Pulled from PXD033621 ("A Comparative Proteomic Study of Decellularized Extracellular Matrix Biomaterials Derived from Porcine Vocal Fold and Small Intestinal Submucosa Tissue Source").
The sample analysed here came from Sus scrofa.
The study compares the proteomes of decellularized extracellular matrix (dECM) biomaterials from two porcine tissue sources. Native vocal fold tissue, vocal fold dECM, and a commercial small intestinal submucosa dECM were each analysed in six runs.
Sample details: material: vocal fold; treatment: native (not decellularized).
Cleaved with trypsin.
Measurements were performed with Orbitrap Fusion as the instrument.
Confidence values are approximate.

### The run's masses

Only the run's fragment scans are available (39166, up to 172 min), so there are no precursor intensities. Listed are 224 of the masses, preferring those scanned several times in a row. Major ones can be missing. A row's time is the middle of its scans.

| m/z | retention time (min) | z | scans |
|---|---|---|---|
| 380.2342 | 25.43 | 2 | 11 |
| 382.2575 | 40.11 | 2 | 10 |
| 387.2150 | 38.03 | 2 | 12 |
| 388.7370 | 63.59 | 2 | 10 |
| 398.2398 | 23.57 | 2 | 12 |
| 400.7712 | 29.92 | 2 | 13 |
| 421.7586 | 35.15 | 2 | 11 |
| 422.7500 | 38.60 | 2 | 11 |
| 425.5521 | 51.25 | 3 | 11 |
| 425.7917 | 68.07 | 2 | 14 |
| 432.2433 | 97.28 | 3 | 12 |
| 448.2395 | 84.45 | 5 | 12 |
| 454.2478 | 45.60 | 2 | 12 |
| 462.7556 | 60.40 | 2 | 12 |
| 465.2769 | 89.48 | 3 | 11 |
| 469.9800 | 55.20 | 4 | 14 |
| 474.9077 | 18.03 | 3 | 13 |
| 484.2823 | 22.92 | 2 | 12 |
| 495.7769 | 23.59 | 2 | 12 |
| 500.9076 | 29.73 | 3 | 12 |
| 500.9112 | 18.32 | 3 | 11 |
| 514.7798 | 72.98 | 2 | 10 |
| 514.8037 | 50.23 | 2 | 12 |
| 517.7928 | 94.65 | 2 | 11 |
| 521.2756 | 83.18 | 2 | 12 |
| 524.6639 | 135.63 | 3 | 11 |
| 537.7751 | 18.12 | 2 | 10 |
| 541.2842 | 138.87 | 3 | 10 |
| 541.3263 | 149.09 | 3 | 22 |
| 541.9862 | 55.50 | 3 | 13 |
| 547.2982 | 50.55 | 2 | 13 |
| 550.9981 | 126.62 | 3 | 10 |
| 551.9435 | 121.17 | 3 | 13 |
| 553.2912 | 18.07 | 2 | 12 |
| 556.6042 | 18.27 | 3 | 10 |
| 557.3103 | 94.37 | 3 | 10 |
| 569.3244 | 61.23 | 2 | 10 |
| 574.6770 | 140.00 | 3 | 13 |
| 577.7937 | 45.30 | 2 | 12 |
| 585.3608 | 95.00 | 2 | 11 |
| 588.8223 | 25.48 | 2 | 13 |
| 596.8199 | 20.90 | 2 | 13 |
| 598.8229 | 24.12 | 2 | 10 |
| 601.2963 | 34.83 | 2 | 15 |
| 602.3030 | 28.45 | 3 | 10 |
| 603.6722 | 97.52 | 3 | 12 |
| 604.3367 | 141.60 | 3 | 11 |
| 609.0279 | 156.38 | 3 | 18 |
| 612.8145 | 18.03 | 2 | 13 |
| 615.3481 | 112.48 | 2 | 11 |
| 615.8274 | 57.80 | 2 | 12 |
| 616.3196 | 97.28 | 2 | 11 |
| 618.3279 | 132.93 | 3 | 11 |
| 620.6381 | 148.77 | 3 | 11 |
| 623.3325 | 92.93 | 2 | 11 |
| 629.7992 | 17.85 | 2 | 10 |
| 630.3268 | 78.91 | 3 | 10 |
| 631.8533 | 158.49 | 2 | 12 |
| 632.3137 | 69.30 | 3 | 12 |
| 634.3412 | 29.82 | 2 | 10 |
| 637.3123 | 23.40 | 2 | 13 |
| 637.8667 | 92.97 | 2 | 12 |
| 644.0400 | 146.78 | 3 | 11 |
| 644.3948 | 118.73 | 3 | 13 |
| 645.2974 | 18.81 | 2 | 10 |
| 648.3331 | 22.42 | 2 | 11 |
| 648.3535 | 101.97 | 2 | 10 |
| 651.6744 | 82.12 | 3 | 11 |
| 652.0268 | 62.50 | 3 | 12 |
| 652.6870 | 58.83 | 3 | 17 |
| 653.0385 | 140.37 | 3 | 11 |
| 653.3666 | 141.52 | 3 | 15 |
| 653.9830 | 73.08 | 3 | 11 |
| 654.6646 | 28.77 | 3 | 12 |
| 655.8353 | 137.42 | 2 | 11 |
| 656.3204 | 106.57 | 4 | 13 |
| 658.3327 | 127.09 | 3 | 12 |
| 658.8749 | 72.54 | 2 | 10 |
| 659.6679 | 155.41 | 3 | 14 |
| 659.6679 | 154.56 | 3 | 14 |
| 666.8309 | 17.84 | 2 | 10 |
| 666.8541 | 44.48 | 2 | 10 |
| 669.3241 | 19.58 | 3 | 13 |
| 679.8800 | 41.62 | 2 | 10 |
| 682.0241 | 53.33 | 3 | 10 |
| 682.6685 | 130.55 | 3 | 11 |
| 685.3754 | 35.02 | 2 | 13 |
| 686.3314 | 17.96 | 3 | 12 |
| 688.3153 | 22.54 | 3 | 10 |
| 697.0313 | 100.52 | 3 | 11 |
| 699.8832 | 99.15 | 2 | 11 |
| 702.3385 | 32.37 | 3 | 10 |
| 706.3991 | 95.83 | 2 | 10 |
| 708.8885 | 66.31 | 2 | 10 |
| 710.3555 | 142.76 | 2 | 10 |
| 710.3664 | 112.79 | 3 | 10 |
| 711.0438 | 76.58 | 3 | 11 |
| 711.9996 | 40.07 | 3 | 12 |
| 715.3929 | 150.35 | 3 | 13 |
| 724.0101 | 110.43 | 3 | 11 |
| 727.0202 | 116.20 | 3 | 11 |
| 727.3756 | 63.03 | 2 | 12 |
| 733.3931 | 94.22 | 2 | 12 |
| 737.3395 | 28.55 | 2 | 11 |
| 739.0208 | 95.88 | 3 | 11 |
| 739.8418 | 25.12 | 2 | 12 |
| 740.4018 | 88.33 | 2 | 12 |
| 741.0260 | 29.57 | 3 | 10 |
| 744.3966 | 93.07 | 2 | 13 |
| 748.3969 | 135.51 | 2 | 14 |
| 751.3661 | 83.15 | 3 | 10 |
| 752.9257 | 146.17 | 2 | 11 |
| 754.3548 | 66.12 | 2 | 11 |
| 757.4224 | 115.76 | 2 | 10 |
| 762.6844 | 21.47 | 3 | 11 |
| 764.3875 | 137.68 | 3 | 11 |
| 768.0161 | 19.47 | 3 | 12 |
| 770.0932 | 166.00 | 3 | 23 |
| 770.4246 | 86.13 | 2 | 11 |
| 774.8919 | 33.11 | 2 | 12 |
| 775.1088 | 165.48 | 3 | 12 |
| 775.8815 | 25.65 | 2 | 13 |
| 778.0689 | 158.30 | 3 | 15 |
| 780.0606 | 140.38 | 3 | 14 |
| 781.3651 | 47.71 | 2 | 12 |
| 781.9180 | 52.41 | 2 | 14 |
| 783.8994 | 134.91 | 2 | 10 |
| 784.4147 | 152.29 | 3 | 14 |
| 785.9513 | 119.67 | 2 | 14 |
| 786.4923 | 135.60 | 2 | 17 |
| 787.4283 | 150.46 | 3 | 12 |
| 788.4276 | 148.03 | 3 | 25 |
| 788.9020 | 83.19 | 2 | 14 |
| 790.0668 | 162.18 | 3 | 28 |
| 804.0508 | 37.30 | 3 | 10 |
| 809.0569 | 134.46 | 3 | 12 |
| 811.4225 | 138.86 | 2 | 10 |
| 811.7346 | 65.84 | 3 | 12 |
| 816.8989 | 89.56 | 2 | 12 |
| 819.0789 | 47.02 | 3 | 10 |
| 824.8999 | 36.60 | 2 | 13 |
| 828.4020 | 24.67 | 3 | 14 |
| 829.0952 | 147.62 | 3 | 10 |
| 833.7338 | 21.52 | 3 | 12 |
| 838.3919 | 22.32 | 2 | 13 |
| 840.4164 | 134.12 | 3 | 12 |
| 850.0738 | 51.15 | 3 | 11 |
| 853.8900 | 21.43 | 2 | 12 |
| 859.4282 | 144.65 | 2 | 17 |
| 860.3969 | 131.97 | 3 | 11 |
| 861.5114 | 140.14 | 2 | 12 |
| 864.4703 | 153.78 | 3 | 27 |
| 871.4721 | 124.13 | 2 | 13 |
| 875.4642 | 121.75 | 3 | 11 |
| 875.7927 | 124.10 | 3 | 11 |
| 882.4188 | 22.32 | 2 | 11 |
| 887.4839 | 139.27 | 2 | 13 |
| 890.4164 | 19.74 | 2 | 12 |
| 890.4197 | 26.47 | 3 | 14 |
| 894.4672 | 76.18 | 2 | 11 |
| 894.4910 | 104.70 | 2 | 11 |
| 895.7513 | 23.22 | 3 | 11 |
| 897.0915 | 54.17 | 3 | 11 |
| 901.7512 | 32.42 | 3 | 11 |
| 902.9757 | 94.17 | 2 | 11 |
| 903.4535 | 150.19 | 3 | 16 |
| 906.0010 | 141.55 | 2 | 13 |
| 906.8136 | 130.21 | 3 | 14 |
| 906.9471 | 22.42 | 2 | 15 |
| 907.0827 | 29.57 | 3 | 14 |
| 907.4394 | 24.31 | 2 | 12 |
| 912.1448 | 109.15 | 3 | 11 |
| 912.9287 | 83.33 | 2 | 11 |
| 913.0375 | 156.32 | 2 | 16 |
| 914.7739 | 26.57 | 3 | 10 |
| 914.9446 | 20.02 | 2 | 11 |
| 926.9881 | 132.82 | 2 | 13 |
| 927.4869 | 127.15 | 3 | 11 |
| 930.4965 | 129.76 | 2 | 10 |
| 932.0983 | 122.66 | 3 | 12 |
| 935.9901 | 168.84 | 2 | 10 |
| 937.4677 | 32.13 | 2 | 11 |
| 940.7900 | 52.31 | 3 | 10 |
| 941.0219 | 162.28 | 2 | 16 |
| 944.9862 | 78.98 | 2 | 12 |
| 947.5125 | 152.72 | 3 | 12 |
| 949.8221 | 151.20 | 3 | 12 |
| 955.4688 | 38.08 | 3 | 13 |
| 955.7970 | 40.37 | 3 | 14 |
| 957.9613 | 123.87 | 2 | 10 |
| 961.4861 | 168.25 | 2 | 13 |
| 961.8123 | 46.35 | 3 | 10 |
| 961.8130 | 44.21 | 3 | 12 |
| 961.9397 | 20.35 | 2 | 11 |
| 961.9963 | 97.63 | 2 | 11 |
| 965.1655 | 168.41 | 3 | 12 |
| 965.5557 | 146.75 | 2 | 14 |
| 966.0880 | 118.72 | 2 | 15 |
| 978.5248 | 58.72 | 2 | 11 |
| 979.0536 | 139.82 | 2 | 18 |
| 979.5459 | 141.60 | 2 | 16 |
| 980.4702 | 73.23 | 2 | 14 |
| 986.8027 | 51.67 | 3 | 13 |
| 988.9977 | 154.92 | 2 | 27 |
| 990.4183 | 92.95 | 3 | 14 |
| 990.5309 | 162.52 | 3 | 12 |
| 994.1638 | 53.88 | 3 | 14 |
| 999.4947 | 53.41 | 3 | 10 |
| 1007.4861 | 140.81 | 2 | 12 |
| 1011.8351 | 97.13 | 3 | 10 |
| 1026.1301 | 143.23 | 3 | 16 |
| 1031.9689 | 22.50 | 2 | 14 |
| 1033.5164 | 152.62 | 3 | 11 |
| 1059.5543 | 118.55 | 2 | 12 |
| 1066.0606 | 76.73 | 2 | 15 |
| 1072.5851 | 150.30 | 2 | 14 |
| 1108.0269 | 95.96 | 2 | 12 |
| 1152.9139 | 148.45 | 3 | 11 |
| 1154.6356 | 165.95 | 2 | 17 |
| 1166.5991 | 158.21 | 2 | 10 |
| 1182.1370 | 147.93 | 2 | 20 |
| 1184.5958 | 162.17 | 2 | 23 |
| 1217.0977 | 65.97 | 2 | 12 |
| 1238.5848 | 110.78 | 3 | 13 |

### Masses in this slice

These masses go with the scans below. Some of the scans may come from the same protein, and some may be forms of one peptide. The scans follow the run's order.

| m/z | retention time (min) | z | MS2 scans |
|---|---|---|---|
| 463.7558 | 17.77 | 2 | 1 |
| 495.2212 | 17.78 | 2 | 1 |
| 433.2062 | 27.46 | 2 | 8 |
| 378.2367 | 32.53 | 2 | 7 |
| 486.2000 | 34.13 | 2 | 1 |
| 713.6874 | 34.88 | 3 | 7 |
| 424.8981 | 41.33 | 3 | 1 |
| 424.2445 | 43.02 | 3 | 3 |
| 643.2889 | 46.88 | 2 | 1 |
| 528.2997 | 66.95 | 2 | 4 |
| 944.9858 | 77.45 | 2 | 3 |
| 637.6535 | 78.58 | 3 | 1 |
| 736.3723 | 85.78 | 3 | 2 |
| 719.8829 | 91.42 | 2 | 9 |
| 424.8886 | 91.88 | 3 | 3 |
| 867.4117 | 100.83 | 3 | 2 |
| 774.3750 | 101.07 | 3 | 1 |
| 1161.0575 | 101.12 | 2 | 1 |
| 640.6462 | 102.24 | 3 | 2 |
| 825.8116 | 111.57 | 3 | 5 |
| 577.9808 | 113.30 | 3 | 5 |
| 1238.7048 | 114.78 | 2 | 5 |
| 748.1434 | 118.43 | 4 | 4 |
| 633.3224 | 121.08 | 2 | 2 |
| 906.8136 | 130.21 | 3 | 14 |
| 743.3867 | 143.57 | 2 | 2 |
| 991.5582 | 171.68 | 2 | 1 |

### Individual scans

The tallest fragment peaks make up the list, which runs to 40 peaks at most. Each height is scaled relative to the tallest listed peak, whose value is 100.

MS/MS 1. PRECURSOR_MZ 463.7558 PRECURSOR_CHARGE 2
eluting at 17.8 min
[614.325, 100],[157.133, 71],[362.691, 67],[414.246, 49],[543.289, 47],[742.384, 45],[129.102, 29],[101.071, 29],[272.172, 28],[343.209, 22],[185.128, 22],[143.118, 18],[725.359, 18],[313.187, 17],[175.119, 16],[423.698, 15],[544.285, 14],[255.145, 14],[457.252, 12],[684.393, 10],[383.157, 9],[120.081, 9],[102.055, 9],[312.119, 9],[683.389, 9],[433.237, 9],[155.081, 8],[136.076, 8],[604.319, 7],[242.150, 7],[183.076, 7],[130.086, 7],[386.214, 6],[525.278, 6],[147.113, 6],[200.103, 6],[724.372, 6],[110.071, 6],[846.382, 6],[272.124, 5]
Match: ALQAEAAPR
Chance of being right: 99%
Fragment assignments: 101.071 -> imm(Q); 102.055 -> imm(E); 157.133 -> a2; 175.119 -> y1; 185.128 -> b2; 200.103 -> internal QA; 242.150 -> internal LQ; 255.145 -> y2-NH3; 272.124 -> internal AEA; 272.172 -> y2; 313.187 -> b3; 343.209 -> y3; 362.691 -> y7-H2O²⁺; 414.246 -> y4; 525.278 -> y5-H2O; 543.289 -> y5; 614.325 -> y6; 724.372 -> y7-H2O; 725.359 -> y7-NH3; 742.384 -> y7

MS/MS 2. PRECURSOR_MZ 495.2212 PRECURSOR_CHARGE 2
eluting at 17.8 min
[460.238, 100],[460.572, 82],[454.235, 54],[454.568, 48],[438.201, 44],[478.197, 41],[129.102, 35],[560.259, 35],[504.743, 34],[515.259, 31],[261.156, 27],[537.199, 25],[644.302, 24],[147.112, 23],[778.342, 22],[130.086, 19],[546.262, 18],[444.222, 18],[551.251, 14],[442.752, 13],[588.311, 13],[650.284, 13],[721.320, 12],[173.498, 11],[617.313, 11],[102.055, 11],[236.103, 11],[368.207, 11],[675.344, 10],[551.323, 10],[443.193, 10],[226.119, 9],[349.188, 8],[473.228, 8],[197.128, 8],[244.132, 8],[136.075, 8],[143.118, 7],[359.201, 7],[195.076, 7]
Match: NPGALNC(cm)DK
Chance of being right: 99%
Fragment assignments: 129.102 -> y1-H2O; 130.086 -> y1-NH3; 147.112 -> y1; 195.076 -> b2-NH3; 244.132 -> y2-H2O; 438.201 -> y8²⁺; 537.199 -> y4; 650.284 -> y5; 721.320 -> y6; 778.342 -> y7

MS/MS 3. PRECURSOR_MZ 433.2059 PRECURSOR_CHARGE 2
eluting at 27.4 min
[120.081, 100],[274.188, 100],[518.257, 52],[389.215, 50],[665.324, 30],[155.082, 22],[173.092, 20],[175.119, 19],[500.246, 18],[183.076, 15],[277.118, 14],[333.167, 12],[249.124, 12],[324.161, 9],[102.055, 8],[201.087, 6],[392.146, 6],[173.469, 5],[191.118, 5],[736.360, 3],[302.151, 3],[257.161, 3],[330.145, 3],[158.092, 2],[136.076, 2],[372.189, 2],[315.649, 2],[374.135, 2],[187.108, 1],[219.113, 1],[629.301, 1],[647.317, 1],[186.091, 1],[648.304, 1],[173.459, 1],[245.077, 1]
Match: EAFEDVR
Chance of being right: 99%
Fragment assignments: 102.055 -> a1; 120.081 -> imm(F); 158.092 -> y1-NH3; 173.092 -> a2; 175.119 -> y1; 183.076 -> b2-H2O; 191.118 -> internal AF-CO; 201.087 -> b2; 219.113 -> internal AF; 245.077 -> internal ED; 249.124 -> internal FE-CO; 257.161 -> y2-NH3; 274.188 -> y2; 277.118 -> internal FE; 324.161 -> y5-H2O²⁺; 330.145 -> b3-H2O; 333.167 -> y5²⁺; 372.189 -> y3-NH3; 374.135 -> internal FED-H2O; 389.215 -> y3; 392.146 -> internal FED; 500.246 -> y4-H2O; 518.257 -> y4; 647.317 -> y5-H2O; 648.304 -> y5-NH3; 665.324 -> y5; 736.360 -> y6

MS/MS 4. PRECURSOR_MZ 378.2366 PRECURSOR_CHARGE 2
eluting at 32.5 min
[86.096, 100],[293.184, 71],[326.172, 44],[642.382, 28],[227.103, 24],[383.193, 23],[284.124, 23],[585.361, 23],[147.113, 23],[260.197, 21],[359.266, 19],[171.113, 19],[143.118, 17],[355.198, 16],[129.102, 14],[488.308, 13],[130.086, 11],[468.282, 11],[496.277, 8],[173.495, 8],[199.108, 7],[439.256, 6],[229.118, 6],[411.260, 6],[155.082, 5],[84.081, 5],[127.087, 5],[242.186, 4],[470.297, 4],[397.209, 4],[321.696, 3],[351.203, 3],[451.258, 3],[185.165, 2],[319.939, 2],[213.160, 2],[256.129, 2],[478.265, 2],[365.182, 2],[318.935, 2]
Match: LGPEVIK
Chance of being right: 98%
Fragment assignments: 84.081 -> imm(K-NH3); 86.096 -> imm(L/I); 127.087 -> internal GP-CO; 129.102 -> y1-H2O; 130.086 -> y1-NH3; 143.118 -> a2; 147.113 -> y1; 155.082 -> internal GP; 171.113 -> b2; 185.165 -> internal VI-CO; 199.108 -> internal PE-CO; 213.160 -> internal VI; 227.103 -> internal PE; 229.118 -> internal EV; 242.186 -> y2-H2O; 260.197 -> y2; 284.124 -> internal GPE; 293.184 -> y5²⁺; 321.696 -> y6²⁺; 326.172 -> internal PEV; 359.266 -> y3; 383.193 -> internal GPEV; 397.209 -> b4; 439.256 -> internal PEVI; 468.282 -> a5; 470.297 -> y4-H2O; 478.265 -> b5-H2O; 488.308 -> y4; 496.277 -> b5; 585.361 -> y5; 642.382 -> y6

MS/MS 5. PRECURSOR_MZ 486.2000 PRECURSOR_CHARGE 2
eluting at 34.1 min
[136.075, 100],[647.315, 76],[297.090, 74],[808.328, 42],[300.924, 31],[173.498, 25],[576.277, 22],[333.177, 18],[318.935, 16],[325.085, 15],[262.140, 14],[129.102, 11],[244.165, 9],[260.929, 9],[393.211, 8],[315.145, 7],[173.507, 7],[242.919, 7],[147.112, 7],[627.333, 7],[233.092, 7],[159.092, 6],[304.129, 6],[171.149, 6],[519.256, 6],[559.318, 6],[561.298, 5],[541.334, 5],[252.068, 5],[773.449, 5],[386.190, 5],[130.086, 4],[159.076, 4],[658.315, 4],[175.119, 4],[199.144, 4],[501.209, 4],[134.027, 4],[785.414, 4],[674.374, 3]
Match: YC(cm)AGWADK
Chance of being right: 99%
Fragment assignments: 129.102 -> y1-H2O; 130.086 -> y1-NH3; 136.075 -> imm(Y); 147.112 -> y1; 159.092 -> imm(W); 262.140 -> y2; 297.090 -> a2; 315.145 -> internal AGW; 325.085 -> b2; 333.177 -> y3; 519.256 -> y4; 576.277 -> y5; 647.315 -> y6; 808.328 -> y7

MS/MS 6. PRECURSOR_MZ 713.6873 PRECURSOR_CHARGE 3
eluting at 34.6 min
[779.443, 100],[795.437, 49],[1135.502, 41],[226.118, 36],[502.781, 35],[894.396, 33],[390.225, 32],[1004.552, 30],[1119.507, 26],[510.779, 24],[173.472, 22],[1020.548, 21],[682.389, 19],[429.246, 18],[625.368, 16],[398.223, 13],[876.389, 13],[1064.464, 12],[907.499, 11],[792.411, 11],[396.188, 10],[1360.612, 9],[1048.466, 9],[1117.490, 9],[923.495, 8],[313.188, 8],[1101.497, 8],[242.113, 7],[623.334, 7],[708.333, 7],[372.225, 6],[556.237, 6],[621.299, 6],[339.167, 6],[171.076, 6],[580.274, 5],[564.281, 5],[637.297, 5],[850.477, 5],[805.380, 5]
Match: no confident match

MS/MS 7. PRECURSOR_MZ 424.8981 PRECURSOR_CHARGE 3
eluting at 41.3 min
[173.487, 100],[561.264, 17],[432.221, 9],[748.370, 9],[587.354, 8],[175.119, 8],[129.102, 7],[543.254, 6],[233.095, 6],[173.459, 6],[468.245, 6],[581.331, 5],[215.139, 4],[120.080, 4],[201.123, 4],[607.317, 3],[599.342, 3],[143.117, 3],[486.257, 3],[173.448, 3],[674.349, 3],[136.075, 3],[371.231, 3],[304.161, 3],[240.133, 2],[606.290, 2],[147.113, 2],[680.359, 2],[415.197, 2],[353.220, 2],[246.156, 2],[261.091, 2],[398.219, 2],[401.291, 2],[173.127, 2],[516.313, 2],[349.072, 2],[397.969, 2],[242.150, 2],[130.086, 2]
Match: EKLDILEQER
Chance of being right: 99%
Fragment assignments: 175.119 -> y1; 240.133 -> b2-H2O; 304.161 -> y2; 353.220 -> b3-H2O; 371.231 -> b3; 415.197 -> y3-NH3; 432.221 -> y3; 468.245 -> b4-H2O; 486.257 -> b4; 543.254 -> y4-H2O; 561.264 -> y4; 581.331 -> b5-H2O; 599.342 -> b5; 674.349 -> y5
Probable second peptide in the scan: VC(cm)ADLIR/2 at m/z 424.22, with 261.091 -> b2; 401.291 -> y3; 516.313 -> y4; 587.354 -> y5; 748.370 -> y6

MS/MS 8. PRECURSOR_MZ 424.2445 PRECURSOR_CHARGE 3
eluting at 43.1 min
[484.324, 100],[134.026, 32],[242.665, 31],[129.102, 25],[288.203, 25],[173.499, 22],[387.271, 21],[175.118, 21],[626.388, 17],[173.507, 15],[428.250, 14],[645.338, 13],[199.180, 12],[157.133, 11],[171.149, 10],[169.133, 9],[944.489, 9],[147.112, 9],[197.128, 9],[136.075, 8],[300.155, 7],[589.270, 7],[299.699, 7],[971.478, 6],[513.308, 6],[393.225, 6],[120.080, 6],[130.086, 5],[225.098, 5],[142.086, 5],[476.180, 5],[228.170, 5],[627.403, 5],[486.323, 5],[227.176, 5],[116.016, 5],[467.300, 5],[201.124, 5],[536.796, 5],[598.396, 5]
Match: VVKGELC(cm)PVLR
Chance of being right: 99%
Fragment assignments: 169.133 -> internal PV-CO; 171.149 -> a2; 175.118 -> y1; 197.128 -> internal PV; 228.170 -> internal VK; 242.665 -> y4²⁺; 288.203 -> y2; 300.155 -> internal GEL; 387.271 -> y3; 428.250 -> internal KGEL; 467.300 -> y4-NH3; 484.324 -> y4; 513.308 -> b5; 536.796 -> y9²⁺; 598.396 -> a6; 626.388 -> b6; 645.338 -> y5; 944.489 -> y8

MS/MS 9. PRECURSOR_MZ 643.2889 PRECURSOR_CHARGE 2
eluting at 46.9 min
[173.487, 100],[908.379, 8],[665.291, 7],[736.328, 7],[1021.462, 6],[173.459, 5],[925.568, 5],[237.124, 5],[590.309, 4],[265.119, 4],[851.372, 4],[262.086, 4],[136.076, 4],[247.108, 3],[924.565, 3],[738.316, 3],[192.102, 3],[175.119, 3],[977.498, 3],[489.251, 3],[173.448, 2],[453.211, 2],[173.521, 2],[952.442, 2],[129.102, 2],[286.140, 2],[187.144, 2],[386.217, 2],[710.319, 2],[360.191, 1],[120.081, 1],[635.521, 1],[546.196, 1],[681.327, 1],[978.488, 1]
Match: YTLGDAPDYDR
Chance of being right: 99%
Fragment assignments: 136.076 -> imm(Y); 175.119 -> y1; 237.124 -> a2; 247.108 -> b2-H2O; 265.119 -> b2; 286.140 -> internal LGD; 360.191 -> b3-H2O; 453.211 -> y3; 665.291 -> y5; 736.328 -> y6; 908.379 -> y8; 1021.462 -> y9

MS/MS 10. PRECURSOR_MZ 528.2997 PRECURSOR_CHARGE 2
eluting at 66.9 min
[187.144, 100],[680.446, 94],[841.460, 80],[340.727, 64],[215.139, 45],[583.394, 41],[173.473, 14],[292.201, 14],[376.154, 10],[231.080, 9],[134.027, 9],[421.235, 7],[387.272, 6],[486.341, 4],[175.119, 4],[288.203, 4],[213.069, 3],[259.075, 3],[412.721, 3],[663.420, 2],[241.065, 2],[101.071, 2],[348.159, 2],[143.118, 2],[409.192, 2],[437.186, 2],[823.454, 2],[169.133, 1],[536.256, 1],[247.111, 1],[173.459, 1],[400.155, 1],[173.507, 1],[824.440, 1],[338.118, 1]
Match: TLC(cm)PPVVLR
Chance of being right: 99%
Fragment assignments: 175.119 -> y1; 187.144 -> a2; 215.139 -> b2; 231.080 -> internal C(cm)P-CO; 259.075 -> internal C(cm)P; 288.203 -> y2; 292.201 -> y5²⁺; 340.727 -> y6²⁺; 348.159 -> a3; 376.154 -> b3; 387.272 -> y3; 412.721 -> y7-NH3²⁺; 421.235 -> y7²⁺; 486.341 -> y4; 583.394 -> y5; 663.420 -> y6-NH3; 680.446 -> y6; 824.440 -> y7-NH3; 841.460 -> y7

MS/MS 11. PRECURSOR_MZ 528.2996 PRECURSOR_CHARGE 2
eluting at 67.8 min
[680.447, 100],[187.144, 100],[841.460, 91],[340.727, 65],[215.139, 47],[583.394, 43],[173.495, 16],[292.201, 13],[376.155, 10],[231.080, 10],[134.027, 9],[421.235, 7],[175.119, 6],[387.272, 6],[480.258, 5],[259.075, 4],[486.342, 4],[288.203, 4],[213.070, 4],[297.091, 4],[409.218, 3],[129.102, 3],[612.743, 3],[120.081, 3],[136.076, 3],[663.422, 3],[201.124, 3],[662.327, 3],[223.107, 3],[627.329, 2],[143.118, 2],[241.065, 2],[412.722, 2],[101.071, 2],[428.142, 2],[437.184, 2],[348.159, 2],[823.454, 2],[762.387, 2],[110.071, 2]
Same precursor as scan 10. Shared peaks include that scan's y3, y4, y5, y5²⁺, y6, y6²⁺, y7 and y7²⁺.
Match: TLC(cm)PPVVLR
Chance of being right: 99%
Fragment assignments: 175.119 -> y1; 187.144 -> a2; 215.139 -> b2; 231.080 -> internal C(cm)P-CO; 259.075 -> internal C(cm)P; 288.203 -> y2; 292.201 -> y5²⁺; 340.727 -> y6²⁺; 348.159 -> a3; 376.155 -> b3; 387.272 -> y3; 412.722 -> y7-NH3²⁺; 421.235 -> y7²⁺; 486.342 -> y4; 583.394 -> y5; 663.422 -> y6-NH3; 680.447 -> y6; 841.460 -> y7

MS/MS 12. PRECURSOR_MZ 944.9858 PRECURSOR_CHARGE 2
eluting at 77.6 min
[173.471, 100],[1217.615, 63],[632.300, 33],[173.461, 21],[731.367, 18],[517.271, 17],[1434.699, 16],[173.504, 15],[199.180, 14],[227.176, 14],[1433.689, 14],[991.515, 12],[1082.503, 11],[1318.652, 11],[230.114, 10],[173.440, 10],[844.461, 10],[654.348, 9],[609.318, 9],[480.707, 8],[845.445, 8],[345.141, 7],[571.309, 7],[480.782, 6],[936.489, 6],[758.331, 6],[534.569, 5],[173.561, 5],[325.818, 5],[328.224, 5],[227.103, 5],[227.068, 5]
Match: ILTQDTPEFLVDQGNAK
Chance of being right: 99%
Fragment assignments: 199.180 -> a2; 227.103 -> internal PE; 227.176 -> b2; 230.114 -> internal TQ; 328.224 -> b3; 345.141 -> internal TQD; 517.271 -> y5; 571.309 -> b5; 609.318 -> y11²⁺; 632.300 -> y6; 654.348 -> b6-H2O; 731.367 -> y7; 844.461 -> y8; 991.515 -> y9; 1217.615 -> y11; 1318.652 -> y12; 1433.689 -> y13; 1434.699 -> y13 M+1

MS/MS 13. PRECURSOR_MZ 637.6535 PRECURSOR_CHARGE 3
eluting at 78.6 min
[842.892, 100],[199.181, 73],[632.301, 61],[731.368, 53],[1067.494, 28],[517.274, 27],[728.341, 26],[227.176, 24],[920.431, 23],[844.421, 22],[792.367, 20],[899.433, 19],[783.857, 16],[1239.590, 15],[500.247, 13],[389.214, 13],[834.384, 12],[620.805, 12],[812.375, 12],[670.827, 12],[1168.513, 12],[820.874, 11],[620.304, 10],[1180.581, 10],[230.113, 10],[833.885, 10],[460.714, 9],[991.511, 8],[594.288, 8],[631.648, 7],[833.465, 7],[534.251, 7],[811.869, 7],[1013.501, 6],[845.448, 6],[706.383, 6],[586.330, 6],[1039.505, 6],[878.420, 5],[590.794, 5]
Relative to scan 12, this peptide measures about 21.98 Da heavier. Recurring here: that scan's b2, y5, y6, y7 and y9. Moved by the same mass, divided by the ion's charge: that scan's y11 to 1239.590, y11²⁺ to 620.304.
Match: ILTQDTPEFLVDQGNAK plus a sodium ion in place of a proton (+21.982 Da), site not determined
Chance of being right: 90%
Fragment assignments: 199.181 -> a2; 227.176 -> b2; 230.113 -> internal TQ; 389.214 -> y4; 500.247 -> y5-NH3; 517.274 -> y5; 620.304 -> y11²⁺; 620.805 -> y11²⁺ M+1; 631.648 -> precursor-H2O³⁺; 632.301 -> y6; 670.827 -> y12²⁺; 728.341 -> y13²⁺; 731.368 -> y7; 783.857 -> y14-NH3²⁺; 792.367 -> y14²⁺; 833.885 -> y15-H2O²⁺; 834.384 -> y15-NH3²⁺; 842.892 -> y15²⁺; 899.433 -> y16²⁺; 920.431 -> b8; 991.511 -> y9; 1039.505 -> a9; 1067.494 -> b9; 1180.581 -> b10; 1239.590 -> y11

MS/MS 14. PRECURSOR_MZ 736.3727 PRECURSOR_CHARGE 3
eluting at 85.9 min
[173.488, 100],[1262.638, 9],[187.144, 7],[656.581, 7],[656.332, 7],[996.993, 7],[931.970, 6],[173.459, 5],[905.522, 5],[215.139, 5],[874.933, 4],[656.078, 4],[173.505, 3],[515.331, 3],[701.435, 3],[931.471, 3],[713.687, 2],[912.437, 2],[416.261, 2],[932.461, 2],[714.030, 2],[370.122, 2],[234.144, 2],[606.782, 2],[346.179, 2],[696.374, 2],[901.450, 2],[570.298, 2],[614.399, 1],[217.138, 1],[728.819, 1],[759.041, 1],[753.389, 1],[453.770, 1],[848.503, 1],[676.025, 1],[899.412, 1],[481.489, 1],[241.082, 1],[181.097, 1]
Match: TLMLNEDKPSDDFSVVLQR
Chance of being right: 99%
Fragment assignments: 187.144 -> a2; 215.139 -> b2; 346.179 -> b3; 416.261 -> y3; 515.331 -> y4; 614.399 -> y5; 701.435 -> y6; 753.389 -> y13²⁺; 848.503 -> y7; 874.933 -> y15²⁺; 931.471 -> y16²⁺; 931.970 -> y16²⁺ M+1; 996.993 -> y17²⁺; 1262.638 -> y11

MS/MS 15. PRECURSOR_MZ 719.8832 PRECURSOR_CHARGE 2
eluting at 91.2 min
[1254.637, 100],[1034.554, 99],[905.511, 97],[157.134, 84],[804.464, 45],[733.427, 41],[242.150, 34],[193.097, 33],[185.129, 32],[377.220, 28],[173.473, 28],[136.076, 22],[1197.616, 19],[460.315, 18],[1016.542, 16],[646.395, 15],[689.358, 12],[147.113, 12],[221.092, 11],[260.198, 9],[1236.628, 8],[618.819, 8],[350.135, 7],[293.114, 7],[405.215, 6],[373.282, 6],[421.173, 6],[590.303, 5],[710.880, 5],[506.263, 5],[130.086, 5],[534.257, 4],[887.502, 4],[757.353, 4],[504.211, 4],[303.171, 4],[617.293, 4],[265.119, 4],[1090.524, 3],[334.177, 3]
Match: ALGYETASWSLIK
Chance of being right: 99%
Fragment assignments: 130.086 -> y1-NH3; 136.076 -> imm(Y); 147.113 -> y1; 157.134 -> a2; 185.129 -> b2; 193.097 -> internal GY-CO; 221.092 -> internal GY; 242.150 -> b3; 260.198 -> y2; 265.119 -> internal YE-CO; 293.114 -> internal YE; 334.177 -> internal LGY; 350.135 -> internal GYE; 373.282 -> y3; 377.220 -> a4; 405.215 -> b4; 460.315 -> y4; 506.263 -> a5; 534.257 -> b5; 590.303 -> y10-H2O²⁺; 617.293 -> b6-H2O; 618.819 -> y11-H2O²⁺; 646.395 -> y5; 710.880 -> precursor-H2O²⁺; 733.427 -> y6; 804.464 -> y7; 887.502 -> y8-H2O; 905.511 -> y8; 1016.542 -> y9-H2O; 1034.554 -> y9; 1197.616 -> y10; 1236.628 -> y11-H2O; 1254.637 -> y11

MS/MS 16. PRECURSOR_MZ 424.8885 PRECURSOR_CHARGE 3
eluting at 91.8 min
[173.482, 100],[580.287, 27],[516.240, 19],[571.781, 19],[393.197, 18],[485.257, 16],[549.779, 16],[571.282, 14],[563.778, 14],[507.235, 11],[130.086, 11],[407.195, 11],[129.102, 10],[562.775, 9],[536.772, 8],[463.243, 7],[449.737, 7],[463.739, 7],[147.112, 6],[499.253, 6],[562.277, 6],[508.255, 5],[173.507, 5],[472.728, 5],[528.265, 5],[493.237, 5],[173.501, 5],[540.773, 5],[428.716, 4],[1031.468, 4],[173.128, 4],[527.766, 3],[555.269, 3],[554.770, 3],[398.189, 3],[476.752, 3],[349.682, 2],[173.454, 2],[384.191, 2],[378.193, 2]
Match: LSFLLNSIAEK with a calcium ion in place of two protons (+37.947 Da); the site is not settled
Chance of being right: 40%
Fragment assignments: 129.102 -> y1-H2O; 130.086 -> y1-NH3; 147.112 -> y1; 173.128 -> a2; 398.189 -> y7-NH3²⁺; 463.243 -> y8²⁺; 527.766 -> y9-H2O²⁺; 528.265 -> y9-NH3²⁺; 536.772 -> y9²⁺; 571.282 -> y10-H2O²⁺; 571.781 -> y10-NH3²⁺; 580.287 -> y10²⁺

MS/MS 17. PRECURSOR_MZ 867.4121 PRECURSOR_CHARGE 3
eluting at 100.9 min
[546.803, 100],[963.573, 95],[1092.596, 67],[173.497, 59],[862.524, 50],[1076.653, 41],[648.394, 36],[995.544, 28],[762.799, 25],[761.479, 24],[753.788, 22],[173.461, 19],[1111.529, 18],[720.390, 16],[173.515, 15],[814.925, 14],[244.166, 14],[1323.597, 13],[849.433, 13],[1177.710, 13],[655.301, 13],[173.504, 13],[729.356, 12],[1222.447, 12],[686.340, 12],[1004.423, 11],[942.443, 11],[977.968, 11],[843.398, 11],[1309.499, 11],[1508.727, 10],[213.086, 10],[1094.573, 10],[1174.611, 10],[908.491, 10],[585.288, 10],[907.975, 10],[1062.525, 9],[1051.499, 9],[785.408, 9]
Match: TFHETLNC(cm)C(cm)GSNTLTTLTTSVLK
Chance of being right: 99%
Fragment assignments: 648.394 -> y6; 729.356 -> b6; 753.788 -> b13-H2O²⁺; 761.479 -> y7; 762.799 -> b13²⁺; 843.398 -> b7; 862.524 -> y8; 963.573 -> y9; 1004.423 -> b8; 1076.653 -> y10; 1177.710 -> y11; 1222.447 -> b10; 1309.499 -> b11

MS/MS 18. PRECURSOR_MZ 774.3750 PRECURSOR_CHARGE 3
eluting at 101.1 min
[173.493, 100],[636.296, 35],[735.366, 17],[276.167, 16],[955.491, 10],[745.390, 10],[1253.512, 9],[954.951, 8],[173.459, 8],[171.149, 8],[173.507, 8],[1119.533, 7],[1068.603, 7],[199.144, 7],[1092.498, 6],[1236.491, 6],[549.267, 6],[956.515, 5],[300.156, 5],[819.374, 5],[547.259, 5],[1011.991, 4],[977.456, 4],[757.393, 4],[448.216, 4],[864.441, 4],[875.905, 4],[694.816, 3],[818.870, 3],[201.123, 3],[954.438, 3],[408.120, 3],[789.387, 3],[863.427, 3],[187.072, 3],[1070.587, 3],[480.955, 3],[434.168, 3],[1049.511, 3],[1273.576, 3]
Match: VVIGGFGDPLIC(cm)DNQVSTGDTR
Chance of being right: 99%
Fragment assignments: 171.149 -> a2; 199.144 -> b2; 276.167 -> y2; 448.216 -> y4; 549.267 -> y5; 636.296 -> y6; 735.366 -> y7; 745.390 -> b8; 863.427 -> y8; 977.456 -> y9; 1068.603 -> b11; 1092.498 -> y10; 1236.491 -> y11-NH3; 1253.512 -> y11

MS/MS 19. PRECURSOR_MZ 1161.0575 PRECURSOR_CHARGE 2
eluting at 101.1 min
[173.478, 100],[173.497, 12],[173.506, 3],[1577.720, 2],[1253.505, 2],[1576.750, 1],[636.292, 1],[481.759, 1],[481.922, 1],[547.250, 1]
Match: VVIGGFGDPLIC(cm)DNQVSTGDTR
Chance of being right: 60%
Fragment assignments: 636.292 -> y6; 1253.505 -> y11; 1576.750 -> y14

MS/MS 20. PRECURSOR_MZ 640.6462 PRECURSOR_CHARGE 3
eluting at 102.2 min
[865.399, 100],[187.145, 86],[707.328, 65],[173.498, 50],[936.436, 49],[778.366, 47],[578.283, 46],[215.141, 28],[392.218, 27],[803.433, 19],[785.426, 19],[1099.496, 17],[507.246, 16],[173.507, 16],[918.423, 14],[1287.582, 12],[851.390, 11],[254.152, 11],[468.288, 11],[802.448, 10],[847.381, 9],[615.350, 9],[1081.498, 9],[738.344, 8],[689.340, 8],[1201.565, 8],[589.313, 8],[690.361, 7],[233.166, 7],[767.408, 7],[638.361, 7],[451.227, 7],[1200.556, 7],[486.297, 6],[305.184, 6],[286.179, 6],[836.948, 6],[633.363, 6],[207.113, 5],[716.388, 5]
Match: TLASLFSTYASAEADSGTK
Chance of being right: 99%
Fragment assignments: 187.145 -> a2; 215.141 -> b2; 286.179 -> b3; 305.184 -> y3; 392.218 -> y4; 468.288 -> b5-H2O; 486.297 -> b5; 507.246 -> y5; 578.283 -> y6; 615.350 -> b6-H2O; 633.363 -> b6; 707.328 -> y7; 778.366 -> y8; 803.433 -> b8-H2O; 847.381 -> y9-H2O; 865.399 -> y9; 918.423 -> y10-H2O; 936.436 -> y10; 1081.498 -> y11-H2O; 1099.496 -> y11; 1200.556 -> y12; 1201.565 -> y12 M+1; 1287.582 -> y13

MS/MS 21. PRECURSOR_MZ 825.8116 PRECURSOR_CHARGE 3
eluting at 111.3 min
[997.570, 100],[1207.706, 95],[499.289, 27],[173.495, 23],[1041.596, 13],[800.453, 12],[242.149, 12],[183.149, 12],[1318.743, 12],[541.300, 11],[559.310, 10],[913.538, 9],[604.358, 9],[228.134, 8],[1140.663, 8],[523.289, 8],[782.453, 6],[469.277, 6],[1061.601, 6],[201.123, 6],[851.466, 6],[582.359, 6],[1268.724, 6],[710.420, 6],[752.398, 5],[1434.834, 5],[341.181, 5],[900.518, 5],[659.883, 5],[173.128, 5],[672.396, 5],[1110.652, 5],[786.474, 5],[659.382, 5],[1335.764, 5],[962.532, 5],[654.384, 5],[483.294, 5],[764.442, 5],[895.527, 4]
Match: VTSASILQLQVQPLPNGQELLVK
Chance of being right: 99%
Fragment assignments: 173.128 -> a2; 201.123 -> b2; 228.134 -> internal QV; 242.149 -> internal LQ; 341.181 -> b4-H2O; 469.277 -> internal QLQV; 483.294 -> internal LQLQ; 499.289 -> y9²⁺; 541.300 -> b6-H2O; 559.310 -> b6; 604.358 -> y11²⁺; 654.384 -> b7-H2O; 659.382 -> y12-H2O²⁺; 659.883 -> y12-H2O²⁺ M+1; 672.396 -> b7; 786.474 -> y7; 800.453 -> b8; 895.527 -> b9-H2O; 900.518 -> y8; 913.538 -> b9; 997.570 -> y9; 1041.596 -> b10; 1110.652 -> y10; 1140.663 -> b11; 1207.706 -> y11; 1268.724 -> b12; 1318.743 -> y12-NH3; 1335.764 -> y12; 1434.834 -> y13

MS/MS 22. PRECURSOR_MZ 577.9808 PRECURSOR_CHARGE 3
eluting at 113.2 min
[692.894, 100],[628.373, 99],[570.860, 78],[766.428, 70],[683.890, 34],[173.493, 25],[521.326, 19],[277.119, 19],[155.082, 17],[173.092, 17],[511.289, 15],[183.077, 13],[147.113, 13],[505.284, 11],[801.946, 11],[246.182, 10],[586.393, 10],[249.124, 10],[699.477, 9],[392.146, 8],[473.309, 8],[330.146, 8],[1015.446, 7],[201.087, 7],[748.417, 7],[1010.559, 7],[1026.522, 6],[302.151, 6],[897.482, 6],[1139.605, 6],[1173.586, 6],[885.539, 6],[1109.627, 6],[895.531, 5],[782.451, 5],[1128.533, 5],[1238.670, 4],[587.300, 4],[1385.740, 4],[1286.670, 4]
Match: EAFEDVRADLLNLVK
Chance of being right: 99%
Fragment assignments: 147.113 -> y1; 173.092 -> a2; 183.077 -> b2-H2O; 201.087 -> b2; 246.182 -> y2; 249.124 -> internal FE-CO; 277.119 -> internal FE; 330.146 -> b3-H2O; 392.146 -> internal FED; 473.309 -> y4; 511.289 -> y13³⁺; 521.326 -> y9²⁺; 570.860 -> y10²⁺; 586.393 -> y5; 628.373 -> y11²⁺; 683.890 -> y12-H2O²⁺; 692.894 -> y12²⁺; 699.477 -> y6; 766.428 -> y13²⁺; 801.946 -> y14²⁺; 885.539 -> y8; 1015.446 -> b9-H2O; 1128.533 -> b10-H2O

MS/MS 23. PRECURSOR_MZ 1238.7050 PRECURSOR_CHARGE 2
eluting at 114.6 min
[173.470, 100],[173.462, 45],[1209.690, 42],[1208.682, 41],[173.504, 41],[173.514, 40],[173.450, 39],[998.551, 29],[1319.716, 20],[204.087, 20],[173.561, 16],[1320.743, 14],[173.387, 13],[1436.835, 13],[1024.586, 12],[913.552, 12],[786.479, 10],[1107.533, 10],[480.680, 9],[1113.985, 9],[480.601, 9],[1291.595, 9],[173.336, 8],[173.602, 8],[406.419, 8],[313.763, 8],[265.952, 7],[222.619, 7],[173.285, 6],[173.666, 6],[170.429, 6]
Relative to scan 21, this peptide measures about 0.98 Da heavier. Recurring here: that scan's b9 and y7. Moved by the same mass: that scan's y9 to 998.551, y11 to 1208.682.
Match: VTSASILQLQVQPLPN(deam)GQELLVK
Chance of being right: 55%
Fragment assignments: 786.479 -> y7; 913.552 -> b9; 998.551 -> y9; 1024.586 -> b10-NH3; 1208.682 -> y11; 1209.690 -> y11 M+1; 1319.716 -> y12-NH3

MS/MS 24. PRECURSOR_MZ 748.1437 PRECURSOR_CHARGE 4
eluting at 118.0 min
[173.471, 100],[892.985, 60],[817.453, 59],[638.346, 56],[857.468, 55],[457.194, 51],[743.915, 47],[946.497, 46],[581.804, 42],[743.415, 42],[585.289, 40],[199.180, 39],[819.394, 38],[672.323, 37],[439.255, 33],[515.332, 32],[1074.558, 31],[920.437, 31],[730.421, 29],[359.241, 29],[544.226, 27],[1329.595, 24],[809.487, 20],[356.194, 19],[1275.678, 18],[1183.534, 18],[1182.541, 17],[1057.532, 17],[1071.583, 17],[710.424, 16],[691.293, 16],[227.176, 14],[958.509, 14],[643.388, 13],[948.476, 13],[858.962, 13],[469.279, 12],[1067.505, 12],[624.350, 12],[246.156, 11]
Match: DRDAVHVLQQLPLLDAMQESSQGVLAR
Chance of being right: 99%
Fragment assignments: 199.180 -> internal LL-CO; 227.176 -> internal LL; 246.156 -> y2; 359.241 -> y3; 439.255 -> internal PLLD; 469.279 -> internal VLQQ; 515.332 -> y5; 581.804 -> b10²⁺; 638.346 -> b11²⁺; 643.388 -> y6; 730.421 -> y7; 743.415 -> b13²⁺; 743.915 -> b13²⁺ M+1; 817.453 -> y8; 857.468 -> b15²⁺; 892.985 -> b16²⁺; 946.497 -> y9; 958.509 -> b17²⁺; 1057.532 -> y10-NH3; 1074.558 -> y10; 1275.678 -> b11

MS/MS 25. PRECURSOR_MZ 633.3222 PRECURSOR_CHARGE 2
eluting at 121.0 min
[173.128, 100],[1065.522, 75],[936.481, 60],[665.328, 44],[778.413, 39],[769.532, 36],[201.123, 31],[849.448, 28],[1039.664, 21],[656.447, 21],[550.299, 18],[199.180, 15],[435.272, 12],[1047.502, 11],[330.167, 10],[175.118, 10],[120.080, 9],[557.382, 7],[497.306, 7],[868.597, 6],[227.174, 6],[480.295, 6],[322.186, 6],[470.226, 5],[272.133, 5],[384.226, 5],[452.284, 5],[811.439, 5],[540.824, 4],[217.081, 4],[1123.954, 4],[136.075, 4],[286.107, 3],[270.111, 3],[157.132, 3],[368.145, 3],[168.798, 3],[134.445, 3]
Match: SIESALDDLFR
Chance of being right: 99%
Fragment assignments: 120.080 -> imm(F); 173.128 -> a2; 175.118 -> y1; 201.123 -> b2; 217.081 -> internal ES; 322.186 -> y2; 330.167 -> b3; 435.272 -> y3; 470.226 -> b5-H2O; 550.299 -> y4; 665.328 -> y5; 778.413 -> y6; 849.448 -> y7; 936.481 -> y8; 1065.522 -> y9
Probable second peptide in the scan: LLGNVIVVVLAR/2 at m/z 633.42, with 227.174 -> b2; 497.306 -> b5; 557.382 -> y5; 656.447 -> y6; 769.532 -> y7; 868.597 -> y8; 1039.664 -> y10

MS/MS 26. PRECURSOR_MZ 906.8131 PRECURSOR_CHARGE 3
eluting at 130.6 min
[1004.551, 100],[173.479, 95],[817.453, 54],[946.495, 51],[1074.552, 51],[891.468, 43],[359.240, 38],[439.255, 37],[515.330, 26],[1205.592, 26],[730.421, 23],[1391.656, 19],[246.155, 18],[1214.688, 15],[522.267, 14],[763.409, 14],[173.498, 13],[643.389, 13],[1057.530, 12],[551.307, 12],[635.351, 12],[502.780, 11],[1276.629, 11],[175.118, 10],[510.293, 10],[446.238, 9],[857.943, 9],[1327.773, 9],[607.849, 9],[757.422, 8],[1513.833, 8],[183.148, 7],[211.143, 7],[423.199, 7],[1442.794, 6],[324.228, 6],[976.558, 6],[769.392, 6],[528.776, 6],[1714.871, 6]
Relative to scan 24, the neutral mass is about 271.13 Da lighter. Shared peaks include that scan's y2, y3, y5, y6, y7, y8, y9 and y10. Shifted by that mass, divided by the ion's charge: scan 24's b10²⁺ to 446.238 (b8²⁺ here), b11 to 1004.551 (b9 here), b11²⁺ to 502.780 (b9²⁺ here), b13²⁺ to 607.849 (b11²⁺ here), b16²⁺ to 757.422 (b14²⁺ here).
Match: DAVHVLQQLPLLDAMQESSQGVLAR
Chance of being right: 99%
Fragment assignments: 175.118 -> y1; 183.148 -> internal LP-CO; 211.143 -> internal LP; 246.155 -> y2; 324.228 -> internal LPL; 359.240 -> y3; 423.199 -> b4; 439.255 -> internal PLLD; 446.238 -> b8²⁺; 502.780 -> b9²⁺; 510.293 -> internal PLLDA; 515.330 -> y5; 522.267 -> b5; 528.776 -> y10-H2O²⁺; 551.307 -> b10²⁺; 607.849 -> b11²⁺; 635.351 -> b6; 643.389 -> y6; 730.421 -> y7; 757.422 -> b14²⁺; 763.409 -> b7; 817.453 -> y8; 857.943 -> y16²⁺; 891.468 -> b8; 946.495 -> y9; 976.558 -> a9; 1004.551 -> b9; 1057.530 -> y10-NH3; 1074.552 -> y10; 1205.592 -> y11; 1214.688 -> b11; 1276.629 -> y12; 1327.773 -> b12; 1391.656 -> y13; 1442.794 -> b13; 1513.833 -> b14; 1714.871 -> y16

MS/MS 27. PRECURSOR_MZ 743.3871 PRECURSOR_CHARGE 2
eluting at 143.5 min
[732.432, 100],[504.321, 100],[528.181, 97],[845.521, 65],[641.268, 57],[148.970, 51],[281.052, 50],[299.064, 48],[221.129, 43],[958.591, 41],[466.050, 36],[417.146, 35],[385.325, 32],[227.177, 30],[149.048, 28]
Match: TM(ox)TYQKMARALR
Chance of being right: 50%
Alternative assignments: TMTYQKM(ox)ARALR, probability 10%
The peaks do not settle the modification site.
Fragment assignments, assuming the first: 641.268 -> b5; 845.521 -> y7

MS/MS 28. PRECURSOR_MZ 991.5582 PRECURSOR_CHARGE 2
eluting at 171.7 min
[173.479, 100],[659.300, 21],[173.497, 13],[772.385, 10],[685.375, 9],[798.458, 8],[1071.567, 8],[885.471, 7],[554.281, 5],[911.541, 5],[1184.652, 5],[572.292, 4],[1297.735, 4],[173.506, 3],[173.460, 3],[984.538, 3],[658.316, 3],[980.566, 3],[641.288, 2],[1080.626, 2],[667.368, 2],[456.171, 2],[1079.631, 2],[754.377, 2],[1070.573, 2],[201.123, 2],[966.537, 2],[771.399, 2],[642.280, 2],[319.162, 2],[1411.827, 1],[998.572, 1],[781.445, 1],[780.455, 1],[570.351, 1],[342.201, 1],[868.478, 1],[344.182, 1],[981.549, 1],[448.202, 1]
Match: DIITEILISVLLPNEN(deam)GK
Chance of being right: 95%
Fragment assignments: 201.123 -> a2; 319.162 -> y3; 342.201 -> b3; 344.182 -> internal ITE; 448.202 -> y4; 456.171 -> internal PNEN(deam); 554.281 -> b5-H2O; 572.292 -> b5; 641.288 -> y6-H2O; 642.280 -> y6-NH3; 659.300 -> y6; 667.368 -> b6-H2O; 685.375 -> b6; 754.377 -> y7-H2O; 772.385 -> y7; 780.455 -> b7-H2O; 798.458 -> b7; 885.471 -> y8; 911.541 -> b8; 966.537 -> y9-H2O; 980.566 -> b9-H2O; 984.538 -> y9; 998.572 -> b9; 1071.567 -> y10; 1079.631 -> b10-H2O; 1080.626 -> b10-H2O M+1; 1184.652 -> y11; 1297.735 -> y12

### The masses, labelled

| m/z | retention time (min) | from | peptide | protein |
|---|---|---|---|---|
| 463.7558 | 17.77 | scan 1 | ALQAEAAPR | SRL |
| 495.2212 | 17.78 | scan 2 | NPGALNC(cm)DK | SRL |
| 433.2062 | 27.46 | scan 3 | EAFEDVR | BPIFB1 |
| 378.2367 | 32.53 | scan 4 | LGPEVIK | BPIFB1 |
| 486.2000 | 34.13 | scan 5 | YC(cm)AGWADK | Aldehyde dehydrogenase 1A1 (A0A8D1TNV3) |
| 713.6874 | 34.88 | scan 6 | not assigned | - |
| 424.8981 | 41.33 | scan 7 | EKLDILEQER | SPTAN1 |
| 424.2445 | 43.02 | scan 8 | VVKGELC(cm)PVLR | BPIFB1 |
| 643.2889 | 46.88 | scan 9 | YTLGDAPDYDR | Glutathione S-transferase (A0A4X1TDH8) |
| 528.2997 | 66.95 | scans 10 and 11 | TLC(cm)PPVVLR | BPIFB1 |
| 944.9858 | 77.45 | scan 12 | ILTQDTPEFLVDQGNAK | BPIFB1 |
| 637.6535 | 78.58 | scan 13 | ILTQDTPEFLVDQGNAK with a sodium ion in place of a proton (+21.982 Da) (unlocalised) | BPIFB1 |
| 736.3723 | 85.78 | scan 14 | TLMLNEDKPSDDFSVVLQR | SRL |
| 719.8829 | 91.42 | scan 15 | ALGYETASWSLIK | BPIFB1 |
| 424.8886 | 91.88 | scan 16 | LSFLLNSIAEK + a calcium ion in place of two protons (+37.947 Da) (site open) (only a guess) | BPIFB1, if the peptide is right |
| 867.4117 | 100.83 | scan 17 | TFHETLNC(cm)C(cm)GSNTLTTLTTSVLK | CD81 molecule (A0A8D0YZF6) |
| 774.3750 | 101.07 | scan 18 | VVIGGFGDPLIC(cm)DNQVSTGDTR | Agrin (A0A8D0T2Q1) |
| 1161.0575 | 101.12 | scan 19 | VVIGGFGDPLIC(cm)DNQVSTGDTR (uncertain) | Agrin (A0A8D0T2Q1), if the peptide is right |
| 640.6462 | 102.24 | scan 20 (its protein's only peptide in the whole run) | TLASLFSTYASAEADSGTK | MYH8 (rests on one peptide) |
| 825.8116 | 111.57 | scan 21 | VTSASILQLQVQPLPNGQELLVK | BPIFB1 |
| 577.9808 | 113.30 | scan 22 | EAFEDVRADLLNLVK | BPIFB1 |
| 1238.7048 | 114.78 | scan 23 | VTSASILQLQVQPLPN(deam)GQELLVK (uncertain) | BPIFB1, if the peptide is right |
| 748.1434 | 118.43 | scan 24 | DRDAVHVLQQLPLLDAMQESSQGVLAR | BPIFB1 |
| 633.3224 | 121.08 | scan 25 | SIESALDDLFR | Agrin (A0A8D0T2Q1) |
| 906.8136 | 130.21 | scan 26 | DAVHVLQQLPLLDAMQESSQGVLAR | BPIFB1 |
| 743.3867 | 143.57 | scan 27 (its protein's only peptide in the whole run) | TM(ox)TYQKMARALR (only a guess) | Transcription factor Spi-C (A0A8D1T3K4), if the peptide is right (rests on one peptide) |
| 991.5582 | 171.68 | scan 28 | DIITEILISVLLPNEN(deam)GK | BPIFB1 |

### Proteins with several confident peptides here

- Scans 1, 2 and 14: 3 peptides of Sarcalumenin (SRL, F1RK48). These scans cover residues 54-62, 372-390 and 782-790 of its 804 residues.
- Scans 3, 4, 8, 10, 11, 12, 13, 15, 21, 22, 24, 26 and 28: 11 peptides of BPI fold containing family B member 1 (BPIFB1, A0A8D1KXC5). These scans cover residues 22-37, 46-72, 86-108, 192-217, 337-353, 421-438 and 450-462 of its 472 residues. Scans 16 and 23 may belong here too.
- Scans 18 and 25: 2 peptides of Agrin (A0A8D0T2Q1). These scans cover residues 97-118 and 1171-1181 of its 2109 residues. Scan 19 may belong here too.